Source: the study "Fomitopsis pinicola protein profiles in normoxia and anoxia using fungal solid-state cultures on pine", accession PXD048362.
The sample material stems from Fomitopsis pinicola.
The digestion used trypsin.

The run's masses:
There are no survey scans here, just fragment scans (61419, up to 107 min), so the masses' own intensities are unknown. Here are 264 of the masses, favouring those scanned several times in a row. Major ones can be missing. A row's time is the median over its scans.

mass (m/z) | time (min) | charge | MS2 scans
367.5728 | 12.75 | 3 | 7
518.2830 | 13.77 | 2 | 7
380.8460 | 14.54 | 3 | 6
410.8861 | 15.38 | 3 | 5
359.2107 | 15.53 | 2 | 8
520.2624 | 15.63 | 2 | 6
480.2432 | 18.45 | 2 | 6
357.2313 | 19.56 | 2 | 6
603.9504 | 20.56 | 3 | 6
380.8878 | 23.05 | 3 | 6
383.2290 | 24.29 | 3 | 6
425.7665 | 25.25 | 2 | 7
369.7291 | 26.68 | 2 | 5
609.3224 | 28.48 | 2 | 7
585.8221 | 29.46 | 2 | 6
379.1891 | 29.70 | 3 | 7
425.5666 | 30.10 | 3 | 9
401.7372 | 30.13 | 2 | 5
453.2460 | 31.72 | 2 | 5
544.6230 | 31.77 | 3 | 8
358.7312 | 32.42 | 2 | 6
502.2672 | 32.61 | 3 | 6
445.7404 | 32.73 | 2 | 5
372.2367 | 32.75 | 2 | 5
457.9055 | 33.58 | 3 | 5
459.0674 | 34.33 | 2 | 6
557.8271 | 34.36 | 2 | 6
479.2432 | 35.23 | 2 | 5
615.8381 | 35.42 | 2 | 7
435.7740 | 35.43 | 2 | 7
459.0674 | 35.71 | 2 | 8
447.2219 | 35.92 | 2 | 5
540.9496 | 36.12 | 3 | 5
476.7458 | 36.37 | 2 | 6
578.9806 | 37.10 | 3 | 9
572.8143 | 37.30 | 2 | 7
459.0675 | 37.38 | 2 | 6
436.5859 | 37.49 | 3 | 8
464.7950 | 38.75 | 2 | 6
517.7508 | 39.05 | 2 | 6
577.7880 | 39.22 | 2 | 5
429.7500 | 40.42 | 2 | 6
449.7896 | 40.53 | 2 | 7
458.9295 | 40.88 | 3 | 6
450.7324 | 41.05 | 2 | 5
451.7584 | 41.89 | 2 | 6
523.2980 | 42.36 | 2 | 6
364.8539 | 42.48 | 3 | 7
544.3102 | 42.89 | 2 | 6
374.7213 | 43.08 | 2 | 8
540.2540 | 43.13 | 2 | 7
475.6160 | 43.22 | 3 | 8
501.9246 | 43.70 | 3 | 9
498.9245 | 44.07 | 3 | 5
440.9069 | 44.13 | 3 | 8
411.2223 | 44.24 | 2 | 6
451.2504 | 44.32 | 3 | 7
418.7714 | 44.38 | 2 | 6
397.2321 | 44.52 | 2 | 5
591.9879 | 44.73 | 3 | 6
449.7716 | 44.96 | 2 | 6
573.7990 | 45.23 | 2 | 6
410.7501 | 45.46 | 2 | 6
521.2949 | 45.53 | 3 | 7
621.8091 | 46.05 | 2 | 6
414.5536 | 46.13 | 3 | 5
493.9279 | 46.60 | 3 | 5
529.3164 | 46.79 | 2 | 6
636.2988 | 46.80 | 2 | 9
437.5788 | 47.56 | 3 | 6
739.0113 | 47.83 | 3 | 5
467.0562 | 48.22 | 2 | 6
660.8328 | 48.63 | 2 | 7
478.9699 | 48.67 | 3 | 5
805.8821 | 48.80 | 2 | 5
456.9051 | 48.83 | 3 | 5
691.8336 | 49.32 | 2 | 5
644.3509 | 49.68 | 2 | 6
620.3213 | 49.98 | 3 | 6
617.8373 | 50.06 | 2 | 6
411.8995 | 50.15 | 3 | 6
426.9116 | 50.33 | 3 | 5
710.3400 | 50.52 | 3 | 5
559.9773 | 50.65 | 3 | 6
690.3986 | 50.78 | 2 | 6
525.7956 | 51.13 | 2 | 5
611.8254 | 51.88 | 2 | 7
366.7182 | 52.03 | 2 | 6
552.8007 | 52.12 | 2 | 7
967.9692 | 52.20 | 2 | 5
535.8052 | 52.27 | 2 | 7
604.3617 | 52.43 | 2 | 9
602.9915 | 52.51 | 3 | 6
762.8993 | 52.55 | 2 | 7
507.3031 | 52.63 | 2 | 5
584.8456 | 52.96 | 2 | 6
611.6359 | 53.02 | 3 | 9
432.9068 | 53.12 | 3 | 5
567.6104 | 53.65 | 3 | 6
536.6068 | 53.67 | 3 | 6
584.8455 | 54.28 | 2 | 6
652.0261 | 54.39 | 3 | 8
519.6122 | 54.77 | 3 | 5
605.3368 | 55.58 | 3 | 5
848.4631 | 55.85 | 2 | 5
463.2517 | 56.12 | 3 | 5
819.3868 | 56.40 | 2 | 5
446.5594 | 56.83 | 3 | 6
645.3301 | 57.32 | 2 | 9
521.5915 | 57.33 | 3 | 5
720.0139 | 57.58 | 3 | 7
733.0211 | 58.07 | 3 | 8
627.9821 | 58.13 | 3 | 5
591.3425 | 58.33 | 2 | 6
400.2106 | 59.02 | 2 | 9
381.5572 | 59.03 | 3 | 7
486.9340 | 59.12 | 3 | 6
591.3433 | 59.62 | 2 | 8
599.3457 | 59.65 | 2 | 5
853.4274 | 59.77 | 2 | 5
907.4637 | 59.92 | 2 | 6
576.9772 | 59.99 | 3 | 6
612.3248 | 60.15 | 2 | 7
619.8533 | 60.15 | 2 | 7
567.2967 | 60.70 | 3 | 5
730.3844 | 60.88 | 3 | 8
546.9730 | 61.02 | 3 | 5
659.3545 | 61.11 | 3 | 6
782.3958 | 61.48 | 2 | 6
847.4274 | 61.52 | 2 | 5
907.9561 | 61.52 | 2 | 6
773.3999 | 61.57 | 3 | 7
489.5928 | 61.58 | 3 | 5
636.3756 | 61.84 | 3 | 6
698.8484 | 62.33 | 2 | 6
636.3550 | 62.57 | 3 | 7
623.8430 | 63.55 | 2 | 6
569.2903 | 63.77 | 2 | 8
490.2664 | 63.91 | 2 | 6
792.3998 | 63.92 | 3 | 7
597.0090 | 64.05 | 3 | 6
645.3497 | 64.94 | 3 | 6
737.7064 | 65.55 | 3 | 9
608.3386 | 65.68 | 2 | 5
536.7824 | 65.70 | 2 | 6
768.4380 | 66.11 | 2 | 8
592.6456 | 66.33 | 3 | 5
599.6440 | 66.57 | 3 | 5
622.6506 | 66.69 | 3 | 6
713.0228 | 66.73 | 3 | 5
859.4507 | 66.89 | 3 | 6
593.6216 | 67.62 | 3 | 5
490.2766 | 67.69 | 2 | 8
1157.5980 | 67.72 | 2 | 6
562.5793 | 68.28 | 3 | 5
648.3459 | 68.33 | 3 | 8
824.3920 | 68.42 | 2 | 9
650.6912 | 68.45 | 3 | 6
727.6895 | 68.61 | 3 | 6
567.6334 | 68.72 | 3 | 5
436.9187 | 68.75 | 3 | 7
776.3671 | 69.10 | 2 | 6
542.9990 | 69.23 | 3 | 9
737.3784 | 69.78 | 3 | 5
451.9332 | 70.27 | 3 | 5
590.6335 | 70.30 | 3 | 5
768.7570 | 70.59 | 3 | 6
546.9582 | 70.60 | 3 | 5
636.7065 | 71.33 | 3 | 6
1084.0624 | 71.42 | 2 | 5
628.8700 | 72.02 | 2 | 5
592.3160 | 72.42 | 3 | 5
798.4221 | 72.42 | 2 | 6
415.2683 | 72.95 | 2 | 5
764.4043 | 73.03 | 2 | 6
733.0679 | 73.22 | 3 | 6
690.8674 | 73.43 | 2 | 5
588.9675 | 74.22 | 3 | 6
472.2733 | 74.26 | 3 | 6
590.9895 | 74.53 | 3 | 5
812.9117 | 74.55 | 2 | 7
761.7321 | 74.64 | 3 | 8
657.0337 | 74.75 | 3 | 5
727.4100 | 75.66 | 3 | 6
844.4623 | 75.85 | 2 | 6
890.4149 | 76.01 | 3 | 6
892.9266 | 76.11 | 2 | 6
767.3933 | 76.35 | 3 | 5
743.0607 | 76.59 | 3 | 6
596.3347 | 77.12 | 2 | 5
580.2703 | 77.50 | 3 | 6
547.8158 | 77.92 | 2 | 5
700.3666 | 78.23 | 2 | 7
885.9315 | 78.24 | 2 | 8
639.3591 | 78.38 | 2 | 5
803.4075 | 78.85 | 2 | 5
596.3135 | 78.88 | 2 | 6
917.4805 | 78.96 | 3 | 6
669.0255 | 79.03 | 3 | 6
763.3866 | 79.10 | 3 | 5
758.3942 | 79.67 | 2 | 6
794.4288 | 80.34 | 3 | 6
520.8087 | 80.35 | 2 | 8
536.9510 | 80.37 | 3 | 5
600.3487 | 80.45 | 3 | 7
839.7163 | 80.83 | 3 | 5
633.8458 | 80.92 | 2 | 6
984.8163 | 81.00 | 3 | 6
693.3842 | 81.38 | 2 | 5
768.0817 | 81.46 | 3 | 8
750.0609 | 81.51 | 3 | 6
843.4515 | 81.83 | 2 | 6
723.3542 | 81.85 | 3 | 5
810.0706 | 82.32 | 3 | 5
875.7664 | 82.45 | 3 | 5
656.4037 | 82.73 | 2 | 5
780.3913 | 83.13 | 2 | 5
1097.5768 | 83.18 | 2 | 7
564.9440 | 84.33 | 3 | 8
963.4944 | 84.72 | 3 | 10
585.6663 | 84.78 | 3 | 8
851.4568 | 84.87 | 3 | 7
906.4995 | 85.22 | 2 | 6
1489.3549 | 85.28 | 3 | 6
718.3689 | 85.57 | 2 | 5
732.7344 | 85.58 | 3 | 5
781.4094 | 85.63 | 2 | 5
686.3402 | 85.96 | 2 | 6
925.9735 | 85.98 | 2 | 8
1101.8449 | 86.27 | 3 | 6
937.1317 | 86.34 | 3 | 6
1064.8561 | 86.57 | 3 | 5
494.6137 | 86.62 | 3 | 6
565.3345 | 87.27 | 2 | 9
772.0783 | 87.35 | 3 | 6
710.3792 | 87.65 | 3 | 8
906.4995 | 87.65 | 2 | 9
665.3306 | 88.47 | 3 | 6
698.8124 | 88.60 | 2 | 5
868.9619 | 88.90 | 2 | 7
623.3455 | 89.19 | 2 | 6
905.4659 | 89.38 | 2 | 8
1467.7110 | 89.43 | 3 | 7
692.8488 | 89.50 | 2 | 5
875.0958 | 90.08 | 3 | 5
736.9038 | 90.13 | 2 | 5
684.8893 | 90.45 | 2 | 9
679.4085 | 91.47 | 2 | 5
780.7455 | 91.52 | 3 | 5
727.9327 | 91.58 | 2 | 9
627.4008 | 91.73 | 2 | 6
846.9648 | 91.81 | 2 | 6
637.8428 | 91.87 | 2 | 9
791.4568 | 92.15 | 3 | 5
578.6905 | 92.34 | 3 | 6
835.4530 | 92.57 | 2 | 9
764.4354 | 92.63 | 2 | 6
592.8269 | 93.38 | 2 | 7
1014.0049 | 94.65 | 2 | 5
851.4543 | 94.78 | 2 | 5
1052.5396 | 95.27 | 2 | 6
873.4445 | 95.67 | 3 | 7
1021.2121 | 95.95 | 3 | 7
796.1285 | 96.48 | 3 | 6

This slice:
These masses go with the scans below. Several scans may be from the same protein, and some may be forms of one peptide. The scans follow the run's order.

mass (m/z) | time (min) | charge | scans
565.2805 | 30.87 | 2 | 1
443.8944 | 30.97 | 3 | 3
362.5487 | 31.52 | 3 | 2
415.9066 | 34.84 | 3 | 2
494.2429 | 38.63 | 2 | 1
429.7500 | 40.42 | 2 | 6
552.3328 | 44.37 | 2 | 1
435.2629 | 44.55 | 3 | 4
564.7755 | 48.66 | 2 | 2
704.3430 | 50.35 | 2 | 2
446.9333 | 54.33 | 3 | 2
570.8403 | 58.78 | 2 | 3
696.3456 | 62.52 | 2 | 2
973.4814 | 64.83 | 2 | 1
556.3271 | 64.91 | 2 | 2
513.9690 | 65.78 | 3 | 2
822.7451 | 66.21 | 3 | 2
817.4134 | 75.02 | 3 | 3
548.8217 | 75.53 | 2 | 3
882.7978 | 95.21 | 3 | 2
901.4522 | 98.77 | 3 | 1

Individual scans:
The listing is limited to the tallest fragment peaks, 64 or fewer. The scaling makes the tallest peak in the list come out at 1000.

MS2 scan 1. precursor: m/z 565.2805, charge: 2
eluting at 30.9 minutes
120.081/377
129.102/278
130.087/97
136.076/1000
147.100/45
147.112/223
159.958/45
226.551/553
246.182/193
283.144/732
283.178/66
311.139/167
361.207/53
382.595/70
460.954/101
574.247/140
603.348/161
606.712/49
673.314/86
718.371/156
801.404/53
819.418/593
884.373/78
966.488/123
Putative peptide: YFTDGGKDVK (0.99)
Fragment assignments:
120.081/377 imm. F
129.102/278 y1-H2O
130.087/97 y1-NH3
136.076/1000 imm. Y
147.100/45 ?
147.112/223 y1
159.958/45 ?
226.551/553 ?
246.182/193 y2
283.144/732 a2
283.178/66 ?
311.139/167 b2
361.207/53 y3
382.595/70 ?
460.954/101 ?
574.247/140 ?
603.348/161 y6
606.712/49 ?
673.314/86 ?
718.371/156 y7
801.404/53 y8-H2O
819.418/593 y8
884.373/78 b8
966.488/123 y9

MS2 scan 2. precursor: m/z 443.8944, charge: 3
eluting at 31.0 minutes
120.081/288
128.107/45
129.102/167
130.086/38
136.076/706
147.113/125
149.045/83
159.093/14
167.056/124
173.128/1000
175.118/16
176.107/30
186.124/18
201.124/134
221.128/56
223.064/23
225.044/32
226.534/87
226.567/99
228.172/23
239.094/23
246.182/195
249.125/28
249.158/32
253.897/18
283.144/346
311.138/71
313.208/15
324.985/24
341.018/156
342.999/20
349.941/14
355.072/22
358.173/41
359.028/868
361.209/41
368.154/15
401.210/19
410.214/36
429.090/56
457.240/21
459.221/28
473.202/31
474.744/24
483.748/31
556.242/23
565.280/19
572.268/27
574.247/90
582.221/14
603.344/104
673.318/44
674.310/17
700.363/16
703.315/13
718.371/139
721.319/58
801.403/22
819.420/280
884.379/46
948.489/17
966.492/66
Compared with scan 1, this peptide measures about 200.11 Da heavier. The peaks in common include that scan's y1, y2, y3, y6, y7, y8 and y9.
Putative peptide: SLYFTDGGKDVK (0.99)
Fragment assignments:
120.081/288 imm. F
128.107/45 ?
129.102/167 y1-H2O
130.086/38 y1-NH3
136.076/706 imm. Y
147.113/125 y1
149.045/83 ?
159.093/14 ?
167.056/124 ?
173.128/1000 a2
175.118/16 ?
176.107/30 ?
186.124/18 internal GK
201.124/134 b2
221.128/56 internal FT-CO
223.064/23 ?
225.044/32 ?
226.534/87 ?
226.567/99 ?
228.172/23 y2-H2O
239.094/23 ?
246.182/195 y2
249.125/28 internal FT
249.158/32 ?
253.897/18 ?
283.144/346 internal YF-CO
311.138/71 internal YF
313.208/15 ?
324.985/24 ?
341.018/156 ?
342.999/20 ?
349.941/14 ?
355.072/22 ?
358.173/41 internal DGGK
359.028/868 ?
361.209/41 y3
368.154/15 ?
401.210/19 y8-H2O(2+)
410.214/36 y8(2+)
429.090/56 ?
457.240/21 ?
459.221/28 ?
473.202/31 ?
474.744/24 y9-H2O(2+)
483.748/31 y9(2+)
556.242/23 ?
565.280/19 y10(2+)
572.268/27 ?
574.247/90 ?
582.221/14 ?
603.344/104 y6
673.318/44 ?
674.310/17 ?
700.363/16 y7-H2O
703.315/13 ?
718.371/139 y7
721.319/58 ?
801.403/22 y8-H2O
819.420/280 y8
884.379/46 ?
948.489/17 ?
966.492/66 y9

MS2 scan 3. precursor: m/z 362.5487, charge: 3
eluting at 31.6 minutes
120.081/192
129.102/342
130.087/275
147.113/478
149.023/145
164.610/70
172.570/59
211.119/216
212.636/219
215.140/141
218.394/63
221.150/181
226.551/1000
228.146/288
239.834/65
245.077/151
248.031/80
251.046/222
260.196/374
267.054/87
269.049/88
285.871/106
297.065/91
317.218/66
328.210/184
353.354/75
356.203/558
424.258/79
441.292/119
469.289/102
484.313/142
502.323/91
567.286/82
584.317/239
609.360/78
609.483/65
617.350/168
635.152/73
Putative peptide: ARQLDEILK (0.99)
Fragment assignments:
120.081/192 ?
129.102/342 y1-H2O
130.087/275 y1-NH3
147.113/478 y1
149.023/145 ?
164.610/70 ?
172.570/59 ?
211.119/216 b2-NH3
212.636/219 ?
215.140/141 ?
218.394/63 ?
221.150/181 ?
226.551/1000 ?
228.146/288 b2
239.834/65 ?
245.077/151 internal DE
248.031/80 ?
251.046/222 ?
260.196/374 y2
267.054/87 ?
269.049/88 ?
285.871/106 ?
297.065/91 ?
317.218/66 ?
328.210/184 a3
353.354/75 ?
356.203/558 b3
424.258/79 ?
441.292/119 a4
469.289/102 b4
484.313/142 y4-H2O
502.323/91 y4
567.286/82 b5-NH3
584.317/239 b5
609.360/78 ?
609.483/65 ?
617.350/168 y5
635.152/73 ?

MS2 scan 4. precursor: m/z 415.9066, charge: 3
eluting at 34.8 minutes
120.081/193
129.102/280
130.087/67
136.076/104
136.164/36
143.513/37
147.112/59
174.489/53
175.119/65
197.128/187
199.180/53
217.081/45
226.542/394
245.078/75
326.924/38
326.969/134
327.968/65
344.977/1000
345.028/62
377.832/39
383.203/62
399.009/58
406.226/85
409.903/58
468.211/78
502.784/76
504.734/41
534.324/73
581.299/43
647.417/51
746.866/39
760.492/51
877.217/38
Putative peptide: QLDEILKTTGK (0.99)
Fragment assignments:
120.081/193 ?
129.102/280 y1-H2O
130.087/67 y1-NH3
136.076/104 ?
136.164/36 ?
143.513/37 ?
147.112/59 y1
174.489/53 ?
175.119/65 ?
197.128/187 ?
199.180/53 ?
217.081/45 ?
226.542/394 ?
245.078/75 ?
326.924/38 ?
326.969/134 ?
327.968/65 ?
344.977/1000 ?
345.028/62 ?
377.832/39 ?
383.203/62 ?
399.009/58 ?
406.226/85 y4
409.903/58 p-H2O(3+)
468.211/78 b4-H2O
502.784/76 y9(2+)
504.734/41 ?
534.324/73 y5
581.299/43 ?
647.417/51 ?
746.866/39 ?
760.492/51 y7
877.217/38 ?

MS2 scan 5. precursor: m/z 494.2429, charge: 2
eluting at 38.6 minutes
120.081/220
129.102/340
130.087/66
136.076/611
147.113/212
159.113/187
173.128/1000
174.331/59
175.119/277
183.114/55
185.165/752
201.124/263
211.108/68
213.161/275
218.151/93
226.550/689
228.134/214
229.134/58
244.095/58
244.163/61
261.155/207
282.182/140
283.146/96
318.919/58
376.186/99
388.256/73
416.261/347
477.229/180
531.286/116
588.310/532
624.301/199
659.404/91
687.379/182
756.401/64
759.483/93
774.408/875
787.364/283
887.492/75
Compared with scan 2, the neutral mass is about 342.19 Da lighter. Shared peaks include scan 2's b2 and y1. Moved by the same mass: that scan's y6 to 261.16 (y3 here), y7 to 376.19 (y4 here), y8 to 477.23 (y5 here), y9 to 624.30 (y6 here).
Putative peptide: SLYFTDGGK (0.99)
Fragment assignments:
120.081/220 imm. F
129.102/340 y1-H2O
130.087/66 y1-NH3
136.076/611 imm. Y
147.113/212 y1
159.113/187 ?
173.128/1000 a2
174.331/59 ?
175.119/277 ?
183.114/55 b2-H2O
185.165/752 ?
201.124/263 b2
211.108/68 ?
213.161/275 ?
218.151/93 ?
226.550/689 ?
228.134/214 ?
229.134/58 ?
244.095/58 ?
244.163/61 ?
261.155/207 y3
282.182/140 ?
283.146/96 ?
318.919/58 ?
376.186/99 y4
388.256/73 ?
416.261/347 ?
477.229/180 y5
531.286/116 ?
588.310/532 ?
624.301/199 y6
659.404/91 ?
687.379/182 ?
756.401/64 ?
759.483/93 ?
774.408/875 ?
787.364/283 y7
887.492/75 ?
Probable co-eluting peptide: VLSVGDGIAR [z=2] - y1 175.12, b2 213.16, y4 416.26, y6 588.31, y7 687.38, y8 774.41, y9 887.49

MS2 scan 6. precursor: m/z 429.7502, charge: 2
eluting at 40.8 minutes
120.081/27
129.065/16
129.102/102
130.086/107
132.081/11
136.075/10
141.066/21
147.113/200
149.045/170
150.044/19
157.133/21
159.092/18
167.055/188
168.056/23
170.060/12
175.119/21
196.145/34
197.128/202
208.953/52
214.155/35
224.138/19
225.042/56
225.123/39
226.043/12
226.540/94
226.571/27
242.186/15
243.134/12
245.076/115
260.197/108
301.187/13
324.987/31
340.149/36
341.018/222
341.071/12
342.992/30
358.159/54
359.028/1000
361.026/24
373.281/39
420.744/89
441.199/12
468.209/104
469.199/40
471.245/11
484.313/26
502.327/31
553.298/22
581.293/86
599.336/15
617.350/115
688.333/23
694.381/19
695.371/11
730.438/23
Relative to scan 3, this peptide measures about 227.14 Da lighter. The peaks in common include scan 3's y1, y2, y4 and y5.
Putative peptide: QLDEILK (0.99)
Fragment assignments:
120.081/27 ?
129.065/16 ?
129.102/102 y1-H2O
130.086/107 y1-NH3
132.081/11 ?
136.075/10 ?
141.066/21 ?
147.113/200 y1
149.045/170 ?
150.044/19 ?
157.133/21 ?
159.092/18 ?
167.055/188 ?
168.056/23 ?
170.060/12 ?
175.119/21 ?
196.145/34 ?
197.128/202 ?
208.953/52 ?
214.155/35 a2
224.138/19 b2-H2O
225.042/56 ?
225.123/39 b2-NH3
226.043/12 ?
226.540/94 ?
226.571/27 ?
242.186/15 y2-H2O
243.134/12 ?
245.076/115 ?
260.197/108 y2
301.187/13 ?
324.987/31 ?
340.149/36 b3-NH3
341.018/222 ?
341.071/12 ?
342.992/30 ?
358.159/54 internal LDE
359.028/1000 ?
361.026/24 ?
373.281/39 y3
420.744/89 p-H2O(2+)
441.199/12 ?
468.209/104 b4-H2O
469.199/40 ?
471.245/11 internal LDEI
484.313/26 y4-H2O
502.327/31 y4
553.298/22 ?
581.293/86 b5-H2O
599.336/15 y5-H2O
617.350/115 y5
688.333/23 ?
694.381/19 b6-H2O
695.371/11 ?
730.438/23 y6

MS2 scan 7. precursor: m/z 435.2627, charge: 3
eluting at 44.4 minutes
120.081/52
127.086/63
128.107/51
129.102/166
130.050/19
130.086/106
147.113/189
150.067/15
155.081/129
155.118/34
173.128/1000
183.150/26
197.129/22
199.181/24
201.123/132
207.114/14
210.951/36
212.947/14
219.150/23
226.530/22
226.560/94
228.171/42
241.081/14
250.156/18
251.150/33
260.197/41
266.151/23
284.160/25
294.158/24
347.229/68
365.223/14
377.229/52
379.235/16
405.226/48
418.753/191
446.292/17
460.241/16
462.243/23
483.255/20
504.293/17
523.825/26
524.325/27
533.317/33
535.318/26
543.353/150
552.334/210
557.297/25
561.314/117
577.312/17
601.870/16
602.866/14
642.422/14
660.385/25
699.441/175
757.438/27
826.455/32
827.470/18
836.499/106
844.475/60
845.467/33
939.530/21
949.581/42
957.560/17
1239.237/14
Putative peptide: TVGPLHGVPVSIK (0.99)
Fragment assignments:
120.081/52 ?
127.086/63 internal GP-CO
128.107/51 ?
129.102/166 y1-H2O
130.050/19 ?
130.086/106 y1-NH3
147.113/189 y1
150.067/15 ?
155.081/129 internal GP
155.118/34 ?
173.128/1000 a2
183.150/26 ?
197.129/22 internal VP
199.181/24 ?
201.123/132 b2
207.114/14 ?
210.951/36 ?
212.947/14 ?
219.150/23 ?
226.530/22 ?
226.560/94 ?
228.171/42 ?
241.081/14 ?
250.156/18 ?
251.150/33 internal LH
260.197/41 y2
266.151/23 internal PVS-H2O
284.160/25 internal PVS
294.158/24 internal HGV
347.229/68 y3
365.223/14 ?
377.229/52 ?
379.235/16 ?
405.226/48 internal GPLH
418.753/191 y8(2+)
446.292/17 y4
460.241/16 ?
462.243/23 ?
483.255/20 ?
504.293/17 internal PLHGV
523.825/26 y10(2+)
524.325/27 y10(2+) M+1
533.317/33 ?
535.318/26 ?
543.353/150 y5
552.334/210 y11(2+)
557.297/25 ?
561.314/117 ?
577.312/17 ?
601.870/16 y12(2+)
602.866/14 ?
642.422/14 y6
660.385/25 ?
699.441/175 y7
757.438/27 ?
826.455/32 ?
827.470/18 ?
836.499/106 y8
844.475/60 ?
845.467/33 ?
939.530/21 b10-H2O
949.581/42 y9
957.560/17 b10
1239.237/14 ?

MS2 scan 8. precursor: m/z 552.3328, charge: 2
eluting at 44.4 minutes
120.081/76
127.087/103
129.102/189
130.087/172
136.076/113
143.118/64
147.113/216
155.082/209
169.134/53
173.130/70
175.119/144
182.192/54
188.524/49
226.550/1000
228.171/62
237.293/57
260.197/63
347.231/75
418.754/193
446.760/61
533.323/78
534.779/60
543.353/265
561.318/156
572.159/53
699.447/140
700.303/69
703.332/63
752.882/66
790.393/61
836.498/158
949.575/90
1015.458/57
Compared with scan 7, the neutral mass is about 200.12 Da lighter. The peaks in common include scan 7's y1, y2, y3, y5, y7, y8, y8(2+) and y9.
Putative peptide: GPLHGVPVSIK (0.99)
Fragment assignments:
120.081/76 ?
127.087/103 a2
129.102/189 y1-H2O
130.087/172 y1-NH3
136.076/113 ?
143.118/64 ?
147.113/216 y1
155.082/209 b2
169.134/53 ?
173.130/70 ?
175.119/144 ?
182.192/54 ?
188.524/49 ?
226.550/1000 ?
228.171/62 ?
237.293/57 ?
260.197/63 y2
347.231/75 y3
418.754/193 y8(2+)
446.760/61 ?
533.323/78 a6
534.779/60 ?
543.353/265 y5
561.318/156 b6
572.159/53 ?
699.447/140 y7
700.303/69 ?
703.332/63 ?
752.882/66 ?
790.393/61 ?
836.498/158 y8
949.575/90 y9
1015.458/57 ?

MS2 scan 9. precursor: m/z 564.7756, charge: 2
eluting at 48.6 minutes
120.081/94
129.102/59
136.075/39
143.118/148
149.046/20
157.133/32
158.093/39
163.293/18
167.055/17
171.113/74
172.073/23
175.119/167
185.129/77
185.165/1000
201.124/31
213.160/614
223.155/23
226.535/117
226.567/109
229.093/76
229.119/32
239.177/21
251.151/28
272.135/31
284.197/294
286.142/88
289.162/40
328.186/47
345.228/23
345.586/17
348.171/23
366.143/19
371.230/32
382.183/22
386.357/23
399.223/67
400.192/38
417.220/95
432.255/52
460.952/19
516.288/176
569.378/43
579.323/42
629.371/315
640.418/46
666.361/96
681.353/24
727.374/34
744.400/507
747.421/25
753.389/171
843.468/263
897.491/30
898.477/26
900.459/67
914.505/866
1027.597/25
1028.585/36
Putative peptide: GGNFSSFSGLR (0.90)
Fragment assignments:
120.081/94 imm. F
129.102/59 ?
136.075/39 ?
143.118/148 ?
149.046/20 ?
157.133/32 ?
158.093/39 y1-NH3
163.293/18 ?
167.055/17 ?
171.113/74 ?
172.073/23 ?
175.119/167 y1
185.129/77 ?
185.165/1000 ?
201.124/31 ?
213.160/614 ?
223.155/23 ?
226.535/117 ?
226.567/109 ?
229.093/76 b3
229.119/32 ?
239.177/21 ?
251.151/28 ?
272.135/31 ?
284.197/294 ?
286.142/88 ?
289.162/40 ?
328.186/47 ?
345.228/23 y3
345.586/17 ?
348.171/23 ?
366.143/19 ?
371.230/32 ?
382.183/22 ?
386.357/23 ?
399.223/67 ?
400.192/38 ?
417.220/95 ?
432.255/52 y4
460.952/19 ?
516.288/176 ?
569.378/43 ?
579.323/42 y5
629.371/315 ?
640.418/46 ?
666.361/96 y6
681.353/24 ?
727.374/34 ?
744.400/507 ?
747.421/25 ?
753.389/171 y7
843.468/263 ?
897.491/30 ?
898.477/26 ?
900.459/67 y8
914.505/866 ?
1027.597/25 ?
1028.585/36 ?
Probable co-eluting peptide: VIAVDIVQNR [z=2] - b2 213.16, b3 284.20, y2 289.16, y3 417.22, y4 516.29, y5 629.37, y6 744.40, y7 843.47, y8 914.51

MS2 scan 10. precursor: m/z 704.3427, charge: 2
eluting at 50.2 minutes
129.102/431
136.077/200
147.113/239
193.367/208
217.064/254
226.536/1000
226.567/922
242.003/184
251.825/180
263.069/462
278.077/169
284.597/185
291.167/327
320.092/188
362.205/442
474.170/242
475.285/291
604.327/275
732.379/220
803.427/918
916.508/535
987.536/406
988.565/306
Putative peptide: M[Oxidation]DGTALAQEIASGK (0.99)
Fragment assignments:
129.102/431 y1-H2O
136.077/200 ?
147.113/239 y1
193.367/208 ?
217.064/254 ?
226.536/1000 ?
226.567/922 ?
242.003/184 ?
251.825/180 ?
263.069/462 b2
278.077/169 ?
284.597/185 ?
291.167/327 y3
320.092/188 b3
362.205/442 y4
474.170/242 b5-H2O
475.285/291 y5
604.327/275 y6
732.379/220 y7
803.427/918 y8
916.508/535 y9
987.536/406 y10
988.565/306 ?

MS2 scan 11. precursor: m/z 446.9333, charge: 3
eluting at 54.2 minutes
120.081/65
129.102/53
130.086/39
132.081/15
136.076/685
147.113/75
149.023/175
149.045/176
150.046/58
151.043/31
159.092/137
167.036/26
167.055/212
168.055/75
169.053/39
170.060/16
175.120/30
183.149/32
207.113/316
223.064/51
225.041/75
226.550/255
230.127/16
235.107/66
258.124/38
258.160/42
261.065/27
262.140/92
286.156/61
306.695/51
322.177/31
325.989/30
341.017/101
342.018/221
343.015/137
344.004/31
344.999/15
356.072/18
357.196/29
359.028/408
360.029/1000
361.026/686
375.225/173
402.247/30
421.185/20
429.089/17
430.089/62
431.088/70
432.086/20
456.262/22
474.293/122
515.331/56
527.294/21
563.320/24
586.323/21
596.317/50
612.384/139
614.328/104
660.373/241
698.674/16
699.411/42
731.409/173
Putative peptide: ARLDASIPLNLR (0.90)
Fragment assignments:
120.081/65 ?
129.102/53 ?
130.086/39 ?
132.081/15 ?
136.076/685 ?
147.113/75 ?
149.023/175 ?
149.045/176 ?
150.046/58 ?
151.043/31 ?
159.092/137 ?
167.036/26 ?
167.055/212 ?
168.055/75 ?
169.053/39 ?
170.060/16 ?
175.120/30 y1
183.149/32 ?
207.113/316 ?
223.064/51 ?
225.041/75 ?
226.550/255 ?
230.127/16 ?
235.107/66 ?
258.124/38 ?
258.160/42 ?
261.065/27 ?
262.140/92 ?
286.156/61 ?
306.695/51 y5(2+)
322.177/31 ?
325.989/30 ?
341.017/101 ?
342.018/221 ?
343.015/137 ?
344.004/31 ?
344.999/15 ?
356.072/18 ?
357.196/29 ?
359.028/408 ?
360.029/1000 ?
361.026/686 ?
375.225/173 ?
402.247/30 y3
421.185/20 ?
429.089/17 ?
430.089/62 ?
431.088/70 ?
432.086/20 ?
456.262/22 b4
474.293/122 ?
515.331/56 y4
527.294/21 b5
563.320/24 ?
586.323/21 ?
596.317/50 b6-H2O
612.384/139 y5
614.328/104 b6
660.373/241 ?
698.674/16 ?
699.411/42 ?
731.409/173 ?

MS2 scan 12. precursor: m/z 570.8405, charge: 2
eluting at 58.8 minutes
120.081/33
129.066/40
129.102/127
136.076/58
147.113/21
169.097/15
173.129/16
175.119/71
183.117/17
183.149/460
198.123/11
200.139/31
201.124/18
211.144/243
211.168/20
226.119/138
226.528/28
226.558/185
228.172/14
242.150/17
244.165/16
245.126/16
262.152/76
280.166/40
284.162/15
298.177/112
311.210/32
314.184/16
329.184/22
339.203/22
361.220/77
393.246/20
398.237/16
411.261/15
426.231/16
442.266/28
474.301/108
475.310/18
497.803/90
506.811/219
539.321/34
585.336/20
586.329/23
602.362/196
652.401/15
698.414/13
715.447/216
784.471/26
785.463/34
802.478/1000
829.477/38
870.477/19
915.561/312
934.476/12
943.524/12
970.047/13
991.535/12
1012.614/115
Putative peptide: GAPLSLQIVSR (0.99)
Fragment assignments:
120.081/33 ?
129.066/40 b2
129.102/127 ?
136.076/58 ?
147.113/21 ?
169.097/15 internal AP
173.129/16 internal LS-CO
175.119/71 y1
183.117/17 ?
183.149/460 internal PL-CO
198.123/11 a3
200.139/31 ?
201.124/18 internal LS
211.144/243 internal PL
211.168/20 ?
226.119/138 b3
226.528/28 ?
226.558/185 ?
228.172/14 ?
242.150/17 internal LQ
244.165/16 ?
245.126/16 y2-NH3
262.152/76 y2
280.166/40 internal PLS-H2O
284.162/15 ?
298.177/112 internal PLS
311.210/32 a4
314.184/16 ?
329.184/22 internal SLQ
339.203/22 b4
361.220/77 y3
393.246/20 ?
398.237/16 a5
411.261/15 internal PLSL
426.231/16 b5
442.266/28 internal LSLQ
474.301/108 y4
475.310/18 ?
497.803/90 y9-H2O(2+)
506.811/219 y9(2+)
539.321/34 b6
585.336/20 y5-NH3
586.329/23 ?
602.362/196 y5
652.401/15 internal PLSLQI
698.414/13 y6-NH3
715.447/216 y6
784.471/26 y7-H2O
785.463/34 ?
802.478/1000 y7
829.477/38 ?
870.477/19 ?
915.561/312 y8
934.476/12 ?
943.524/12 ?
970.047/13 ?
991.535/12 ?
1012.614/115 y9

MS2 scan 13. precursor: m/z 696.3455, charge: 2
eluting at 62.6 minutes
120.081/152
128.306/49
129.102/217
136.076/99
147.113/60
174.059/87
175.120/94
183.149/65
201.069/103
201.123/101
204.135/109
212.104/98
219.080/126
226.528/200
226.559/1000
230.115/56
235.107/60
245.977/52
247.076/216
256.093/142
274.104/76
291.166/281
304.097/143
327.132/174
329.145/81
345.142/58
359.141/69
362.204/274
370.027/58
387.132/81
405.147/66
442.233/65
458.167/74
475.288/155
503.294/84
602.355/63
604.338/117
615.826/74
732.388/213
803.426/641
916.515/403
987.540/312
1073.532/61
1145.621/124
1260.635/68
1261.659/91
Against scan 10, this peptide measures about 15.99 Da lighter. The peaks in common include that scan's y3, y4, y5, y6, y7, y8, y9 and y10. Shifted by that mass: that scan's b2 to 247.08, b3 to 304.10.
Putative peptide: MDGTALAQEIASGK (0.99)
Fragment assignments:
120.081/152 ?
128.306/49 ?
129.102/217 y1-H2O
136.076/99 ?
147.113/60 y1
174.059/87 ?
175.120/94 ?
183.149/65 ?
201.069/103 ?
201.123/101 ?
204.135/109 y2
212.104/98 internal GTA-H2O
219.080/126 a2
226.528/200 ?
226.559/1000 ?
230.115/56 internal GTA
235.107/60 ?
245.977/52 ?
247.076/216 b2
256.093/142 internal DGT-H2O
274.104/76 internal DGT
291.166/281 y3
304.097/143 b3
327.132/174 ?
329.145/81 internal AQE
345.142/58 internal DGTA
359.141/69 ?
362.204/274 y4
370.027/58 ?
387.132/81 b4-H2O
405.147/66 b4
442.233/65 internal LAQE
458.167/74 b5-H2O
475.288/155 y5
503.294/84 ?
602.355/63 ?
604.338/117 y6
615.826/74 ?
732.388/213 y7
803.426/641 y8
916.515/403 y9
987.540/312 y10
1073.532/61 ?
1145.621/124 y12
1260.635/68 y13
1261.659/91 ?

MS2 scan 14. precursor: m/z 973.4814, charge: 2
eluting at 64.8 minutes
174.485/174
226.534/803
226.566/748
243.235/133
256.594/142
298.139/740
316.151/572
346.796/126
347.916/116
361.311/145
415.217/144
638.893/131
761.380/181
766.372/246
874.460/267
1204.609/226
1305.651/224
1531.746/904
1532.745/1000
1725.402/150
Putative peptide: VSEVPETC[Carbamidomethyl]GLLTDEQIR (0.90)
Fragment assignments:
174.485/174 ?
226.534/803 ?
226.566/748 ?
243.235/133 ?
256.594/142 ?
298.139/740 b3-H2O
316.151/572 b3
346.796/126 ?
347.916/116 ?
361.311/145 ?
415.217/144 b4
638.893/131 ?
761.380/181 y6
766.372/246 y13(2+)
874.460/267 y7
1204.609/226 y10
1305.651/224 y11
1531.746/904 y13
1532.745/1000 y13 M+1
1725.402/150 ?

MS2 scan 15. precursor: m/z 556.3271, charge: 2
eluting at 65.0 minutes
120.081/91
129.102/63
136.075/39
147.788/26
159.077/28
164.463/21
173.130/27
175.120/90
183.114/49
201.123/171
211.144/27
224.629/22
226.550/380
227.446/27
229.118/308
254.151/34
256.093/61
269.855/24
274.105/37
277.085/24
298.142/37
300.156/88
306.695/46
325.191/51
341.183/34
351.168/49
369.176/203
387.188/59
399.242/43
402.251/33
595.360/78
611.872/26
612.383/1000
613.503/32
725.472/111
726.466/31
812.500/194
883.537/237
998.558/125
Compared with scan 11, this peptide measures about 227.14 Da lighter. Recurring here: scan 11's y1, y3, y5 and y5(2+). Shifted by that mass: that scan's b4 to 229.12 (b2 here), b5 to 300.16 (b3 here), b6 to 387.19 (b4 here).
Putative peptide: LDASIPLNLR (0.99)
Fragment assignments:
120.081/91 ?
129.102/63 ?
136.075/39 ?
147.788/26 ?
159.077/28 internal AS
164.463/21 ?
173.130/27 ?
175.120/90 y1
183.114/49 ?
201.123/171 a2
211.144/27 internal IP
224.629/22 ?
226.550/380 ?
227.446/27 ?
229.118/308 b2
254.151/34 ?
256.093/61 internal DAS-H2O
269.855/24 ?
274.105/37 internal DAS
277.085/24 ?
298.142/37 ?
300.156/88 b3
306.695/46 y5(2+)
325.191/51 ?
341.183/34 ?
351.168/49 ?
369.176/203 b4-H2O
387.188/59 b4
399.242/43 ?
402.251/33 y3
595.360/78 y5-NH3
611.872/26 ?
612.383/1000 y5
613.503/32 ?
725.472/111 y6
726.466/31 ?
812.500/194 y7
883.537/237 y8
998.558/125 y9

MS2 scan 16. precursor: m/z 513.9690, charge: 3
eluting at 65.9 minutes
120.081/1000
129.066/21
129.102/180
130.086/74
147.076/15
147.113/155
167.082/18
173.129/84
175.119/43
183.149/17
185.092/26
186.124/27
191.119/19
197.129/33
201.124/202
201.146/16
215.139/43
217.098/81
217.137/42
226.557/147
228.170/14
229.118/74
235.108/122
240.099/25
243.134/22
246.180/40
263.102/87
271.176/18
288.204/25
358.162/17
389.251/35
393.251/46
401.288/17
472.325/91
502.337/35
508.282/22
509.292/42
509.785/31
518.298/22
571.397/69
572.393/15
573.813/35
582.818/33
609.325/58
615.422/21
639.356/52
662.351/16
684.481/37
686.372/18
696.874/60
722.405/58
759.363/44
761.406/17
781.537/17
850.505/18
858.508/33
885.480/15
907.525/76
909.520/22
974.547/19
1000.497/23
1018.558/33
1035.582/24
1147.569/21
Putative peptide: MVAKED[Methyl]APLVAILR (0.20); alternatively MVAKE[Methyl]DAPLVAILR (0.10); alternatively MVAK[Methyl]EDAPLVAILR (0.05); alternatively something else (0.65)
The fragments leave the site open.
Fragment assignments, assuming the first:
120.081/1000 ?
129.066/21 ?
129.102/180 ?
130.086/74 ?
147.076/15 ?
147.113/155 ?
167.082/18 ?
173.129/84 ?
175.119/43 y1
183.149/17 ?
185.092/26 ?
186.124/27 ?
191.119/19 ?
197.129/33 ?
201.124/202 ?
201.146/16 y3(2+)
215.139/43 ?
217.098/81 ?
217.137/42 ?
226.557/147 ?
228.170/14 ?
229.118/74 ?
235.108/122 ?
240.099/25 ?
243.134/22 ?
246.180/40 ?
263.102/87 ?
271.176/18 y2-NH3
288.204/25 y2
358.162/17 ?
389.251/35 ?
393.251/46 ?
401.288/17 y3
472.325/91 y4
502.337/35 ?
508.282/22 ?
509.292/42 ?
509.785/31 ?
518.298/22 ?
571.397/69 y5
572.393/15 ?
573.813/35 ?
582.818/33 ?
609.325/58 ?
615.422/21 ?
639.356/52 ?
662.351/16 ?
684.481/37 y6
686.372/18 ?
696.874/60 ?
722.405/58 ?
759.363/44 b7
761.406/17 ?
781.537/17 y7
850.505/18 ?
858.508/33 ?
885.480/15 ?
907.525/76 ?
909.520/22 ?
974.547/19 ?
1000.497/23 ?
1018.558/33 ?
1035.582/24 ?
1147.569/21 ?

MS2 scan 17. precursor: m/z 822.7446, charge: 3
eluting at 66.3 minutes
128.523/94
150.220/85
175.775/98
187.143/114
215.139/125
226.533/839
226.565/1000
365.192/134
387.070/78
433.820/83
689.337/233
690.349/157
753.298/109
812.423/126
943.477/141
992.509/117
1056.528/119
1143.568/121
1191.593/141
Putative peptide: TLNPYNTALTPGGSSGGESALIAM[Oxidation]K (0.60); alternatively something else (0.40)
Fragment assignments:
128.523/94 ?
150.220/85 ?
175.775/98 ?
187.143/114 a2
215.139/125 b2
226.533/839 ?
226.565/1000 ?
365.192/134 y3
387.070/78 ?
433.820/83 ?
689.337/233 y15(2+)
690.349/157 ?
753.298/109 ?
812.423/126 ?
943.477/141 ?
992.509/117 y10
1056.528/119 ?
1143.568/121 ?
1191.593/141 ?

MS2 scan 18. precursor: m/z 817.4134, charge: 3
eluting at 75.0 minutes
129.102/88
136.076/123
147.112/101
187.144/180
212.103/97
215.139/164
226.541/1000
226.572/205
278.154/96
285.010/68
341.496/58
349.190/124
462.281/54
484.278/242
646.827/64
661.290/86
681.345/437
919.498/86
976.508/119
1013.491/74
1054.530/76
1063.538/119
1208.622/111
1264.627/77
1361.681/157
Putative peptide: TLNPYNTALTPGGSSGGESALIAMK (0.90)
Fragment assignments:
129.102/88 y1-H2O
136.076/123 imm. Y
147.112/101 y1
187.144/180 a2
212.103/97 internal NP
215.139/164 b2
226.541/1000 ?
226.572/205 ?
278.154/96 y2
285.010/68 ?
341.496/58 ?
349.190/124 y3
462.281/54 y4
484.278/242 ?
646.827/64 ?
661.290/86 ?
681.345/437 y15(2+)
919.498/86 y9
976.508/119 y10
1013.491/74 ?
1054.530/76 ?
1063.538/119 y11
1208.622/111 ?
1264.627/77 y14
1361.681/157 y15

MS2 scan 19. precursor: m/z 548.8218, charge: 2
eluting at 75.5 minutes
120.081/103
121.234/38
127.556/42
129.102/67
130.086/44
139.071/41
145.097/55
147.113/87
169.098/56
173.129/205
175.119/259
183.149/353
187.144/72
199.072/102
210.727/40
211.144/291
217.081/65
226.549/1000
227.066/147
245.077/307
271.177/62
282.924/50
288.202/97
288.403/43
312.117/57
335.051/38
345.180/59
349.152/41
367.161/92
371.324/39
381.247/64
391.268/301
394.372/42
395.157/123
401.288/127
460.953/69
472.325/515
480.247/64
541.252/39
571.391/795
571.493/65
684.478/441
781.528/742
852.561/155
Putative peptide: EDAPLVAILR (0.99)
Fragment assignments:
120.081/103 ?
121.234/38 ?
127.556/42 ?
129.102/67 ?
130.086/44 ?
139.071/41 ?
145.097/55 ?
147.113/87 ?
169.098/56 internal AP
173.129/205 ?
175.119/259 y1
183.149/353 internal PL-CO
187.144/72 ?
199.072/102 ?
210.727/40 ?
211.144/291 internal PL
217.081/65 a2
226.549/1000 ?
227.066/147 b2-H2O
245.077/307 b2
271.177/62 y2-NH3
282.924/50 ?
288.202/97 y2
288.403/43 ?
312.117/57 ?
335.051/38 ?
345.180/59 ?
349.152/41 ?
367.161/92 ?
371.324/39 ?
381.247/64 internal APLV
391.268/301 y7(2+)
394.372/42 ?
395.157/123 b4-H2O
401.288/127 y3
460.953/69 ?
472.325/515 y4
480.247/64 ?
541.252/39 ?
571.391/795 y5
571.493/65 ?
684.478/441 y6
781.528/742 y7
852.561/155 y8

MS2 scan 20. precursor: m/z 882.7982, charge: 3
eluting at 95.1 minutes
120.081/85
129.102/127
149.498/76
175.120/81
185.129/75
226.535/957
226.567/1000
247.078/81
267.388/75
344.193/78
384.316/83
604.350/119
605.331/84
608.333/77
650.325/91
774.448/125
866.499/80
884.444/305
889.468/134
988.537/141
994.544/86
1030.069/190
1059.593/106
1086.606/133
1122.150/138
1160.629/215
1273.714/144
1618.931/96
Putative peptide: MDGTALAQEIASGKITAVDAVTAVASR (0.90)
Fragment assignments:
120.081/85 ?
129.102/127 ?
149.498/76 ?
175.120/81 y1
185.129/75 ?
226.535/957 ?
226.567/1000 ?
247.078/81 b2
267.388/75 ?
344.193/78 internal ASGK
384.316/83 ?
604.350/119 y6
605.331/84 ?
608.333/77 ?
650.325/91 ?
774.448/125 y8
866.499/80 ?
884.444/305 ?
889.468/134 y9
988.537/141 y10
994.544/86 ?
1030.069/190 ?
1059.593/106 y11
1086.606/133 ?
1122.150/138 ?
1160.629/215 y12
1273.714/144 y13
1618.931/96 ?

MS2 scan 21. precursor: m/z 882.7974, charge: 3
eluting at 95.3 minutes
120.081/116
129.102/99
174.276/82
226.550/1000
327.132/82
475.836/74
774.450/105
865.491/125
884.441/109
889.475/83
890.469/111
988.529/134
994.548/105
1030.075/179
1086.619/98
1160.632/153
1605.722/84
Same precursor as scan 20 and at about the same time. The peaks in common include scan 20's y8, y9, y10 and y12.
Putative peptide: MDGTALAQEIASGKITAVDAVTAVASR (0.60); alternatively something else (0.40)
Fragment assignments:
120.081/116 ?
129.102/99 ?
174.276/82 ?
226.550/1000 ?
327.132/82 ?
475.836/74 ?
774.450/105 y8
865.491/125 y18(2+)
884.441/109 ?
889.475/83 y9
890.469/111 ?
988.529/134 y10
994.548/105 ?
1030.075/179 ?
1086.619/98 ?
1160.632/153 y12
1605.722/84 ?

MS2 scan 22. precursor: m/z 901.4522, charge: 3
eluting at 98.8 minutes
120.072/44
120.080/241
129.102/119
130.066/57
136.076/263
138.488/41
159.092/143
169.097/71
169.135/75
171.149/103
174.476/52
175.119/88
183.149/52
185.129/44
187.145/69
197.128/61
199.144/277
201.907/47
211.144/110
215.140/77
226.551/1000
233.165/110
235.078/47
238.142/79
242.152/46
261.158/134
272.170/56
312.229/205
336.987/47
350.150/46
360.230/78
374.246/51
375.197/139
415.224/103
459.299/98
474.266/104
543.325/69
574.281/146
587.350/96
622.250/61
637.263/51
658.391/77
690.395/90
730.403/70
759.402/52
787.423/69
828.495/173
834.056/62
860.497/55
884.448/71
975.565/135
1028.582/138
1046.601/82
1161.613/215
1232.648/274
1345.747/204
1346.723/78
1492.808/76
Putative peptide: YWGYTAQWNLLDYPAAVFPTGLR (0.90)
Fragment assignments:
120.072/44 ?
120.080/241 imm. F
129.102/119 ?
130.066/57 ?
136.076/263 imm. Y
138.488/41 ?
159.092/143 imm. W
169.097/71 ?
169.135/75 ?
171.149/103 ?
174.476/52 ?
175.119/88 y1
183.149/52 ?
185.129/44 ?
187.145/69 ?
197.128/61 ?
199.144/277 ?
201.907/47 ?
211.144/110 ?
215.140/77 ?
226.551/1000 ?
233.165/110 ?
235.078/47 ?
238.142/79 ?
242.152/46 ?
261.158/134 ?
272.170/56 ?
312.229/205 ?
336.987/47 ?
350.150/46 b2
360.230/78 ?
374.246/51 ?
375.197/139 ?
415.224/103 ?
459.299/98 ?
474.266/104 ?
543.325/69 y5
574.281/146 ?
587.350/96 ?
622.250/61 ?
637.263/51 ?
658.391/77 ?
690.395/90 y6
730.403/70 ?
759.402/52 ?
787.423/69 ?
828.495/173 ?
834.056/62 ?
860.497/55 y8
884.448/71 ?
975.565/135 ?
1028.582/138 y10
1046.601/82 ?
1161.613/215 ?
1232.648/274 ?
1345.747/204 ?
1346.723/78 ?
1492.808/76 ?

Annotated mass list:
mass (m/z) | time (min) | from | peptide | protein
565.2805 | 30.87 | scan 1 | YFTDGGKDVK | amidase (S8EQX9)
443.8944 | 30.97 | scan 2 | SLYFTDGGKDVK | amidase (S8EQX9)
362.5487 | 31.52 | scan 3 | ARQLDEILK | amidase (S8EQX9)
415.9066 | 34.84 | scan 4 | QLDEILKTTGK | amidase (S8EQX9)
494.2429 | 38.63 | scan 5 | SLYFTDGGK | amidase (S8EQX9)
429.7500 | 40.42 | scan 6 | QLDEILK | amidase (S8EQX9)
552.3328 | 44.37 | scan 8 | GPLHGVPVSIK | amidase (S8EQX9)
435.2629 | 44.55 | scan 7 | TVGPLHGVPVSIK | amidase (S8EQX9)
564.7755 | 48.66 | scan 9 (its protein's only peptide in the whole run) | GGNFSSFSGLR | Uncharacterized protein (S8FSX3) (rests on one peptide)
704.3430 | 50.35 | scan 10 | M[Oxidation]DGTALAQEIASGK | amidase (S8EQX9)
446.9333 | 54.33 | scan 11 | ARLDASIPLNLR | amidase (S8EQX9)
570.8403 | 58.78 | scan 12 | GAPLSLQIVSR | amidase (S8EQX9)
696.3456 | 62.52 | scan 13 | MDGTALAQEIASGK | amidase (S8EQX9)
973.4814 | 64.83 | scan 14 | VSEVPETC[Carbamidomethyl]GLLTDEQIR | amidase (S8EQX9)
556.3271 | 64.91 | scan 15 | LDASIPLNLR | amidase (S8EQX9)
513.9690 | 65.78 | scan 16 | MVAKED[Methyl]APLVAILR (only a guess) | amidase (S8EQX9), if the peptide is right
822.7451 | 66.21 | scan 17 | TLNPYNTALTPGGSSGGESALIAM[Oxidation]K (uncertain) | amidase (S8EQX9), if the peptide is right
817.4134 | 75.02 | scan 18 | TLNPYNTALTPGGSSGGESALIAMK | amidase (S8EQX9)
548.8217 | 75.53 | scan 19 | EDAPLVAILR | amidase (S8EQX9)
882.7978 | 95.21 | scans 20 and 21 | MDGTALAQEIASGKITAVDAVTAVASR | amidase (S8EQX9)
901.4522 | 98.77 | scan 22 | YWGYTAQWNLLDYPAAVFPTGLR | amidase (S8EQX9)

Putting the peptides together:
- Scans 1, 2, 3, 4, 5, 6, 7, 8, 10, 11, 12, 13, 14, 15, 18, 19, 20 and 22: 17 peptides of amidase (FOMPIDRAFT_130741, S8EQX9, Fomitopsis schrenkii). These scans cover residues 13-24, 37-53, 57-83, 106-131, 156-165, 193-217, 368-379, 453-475 and 507-517 of its 539 residues. Scans 16, 17 and 21 may belong here too.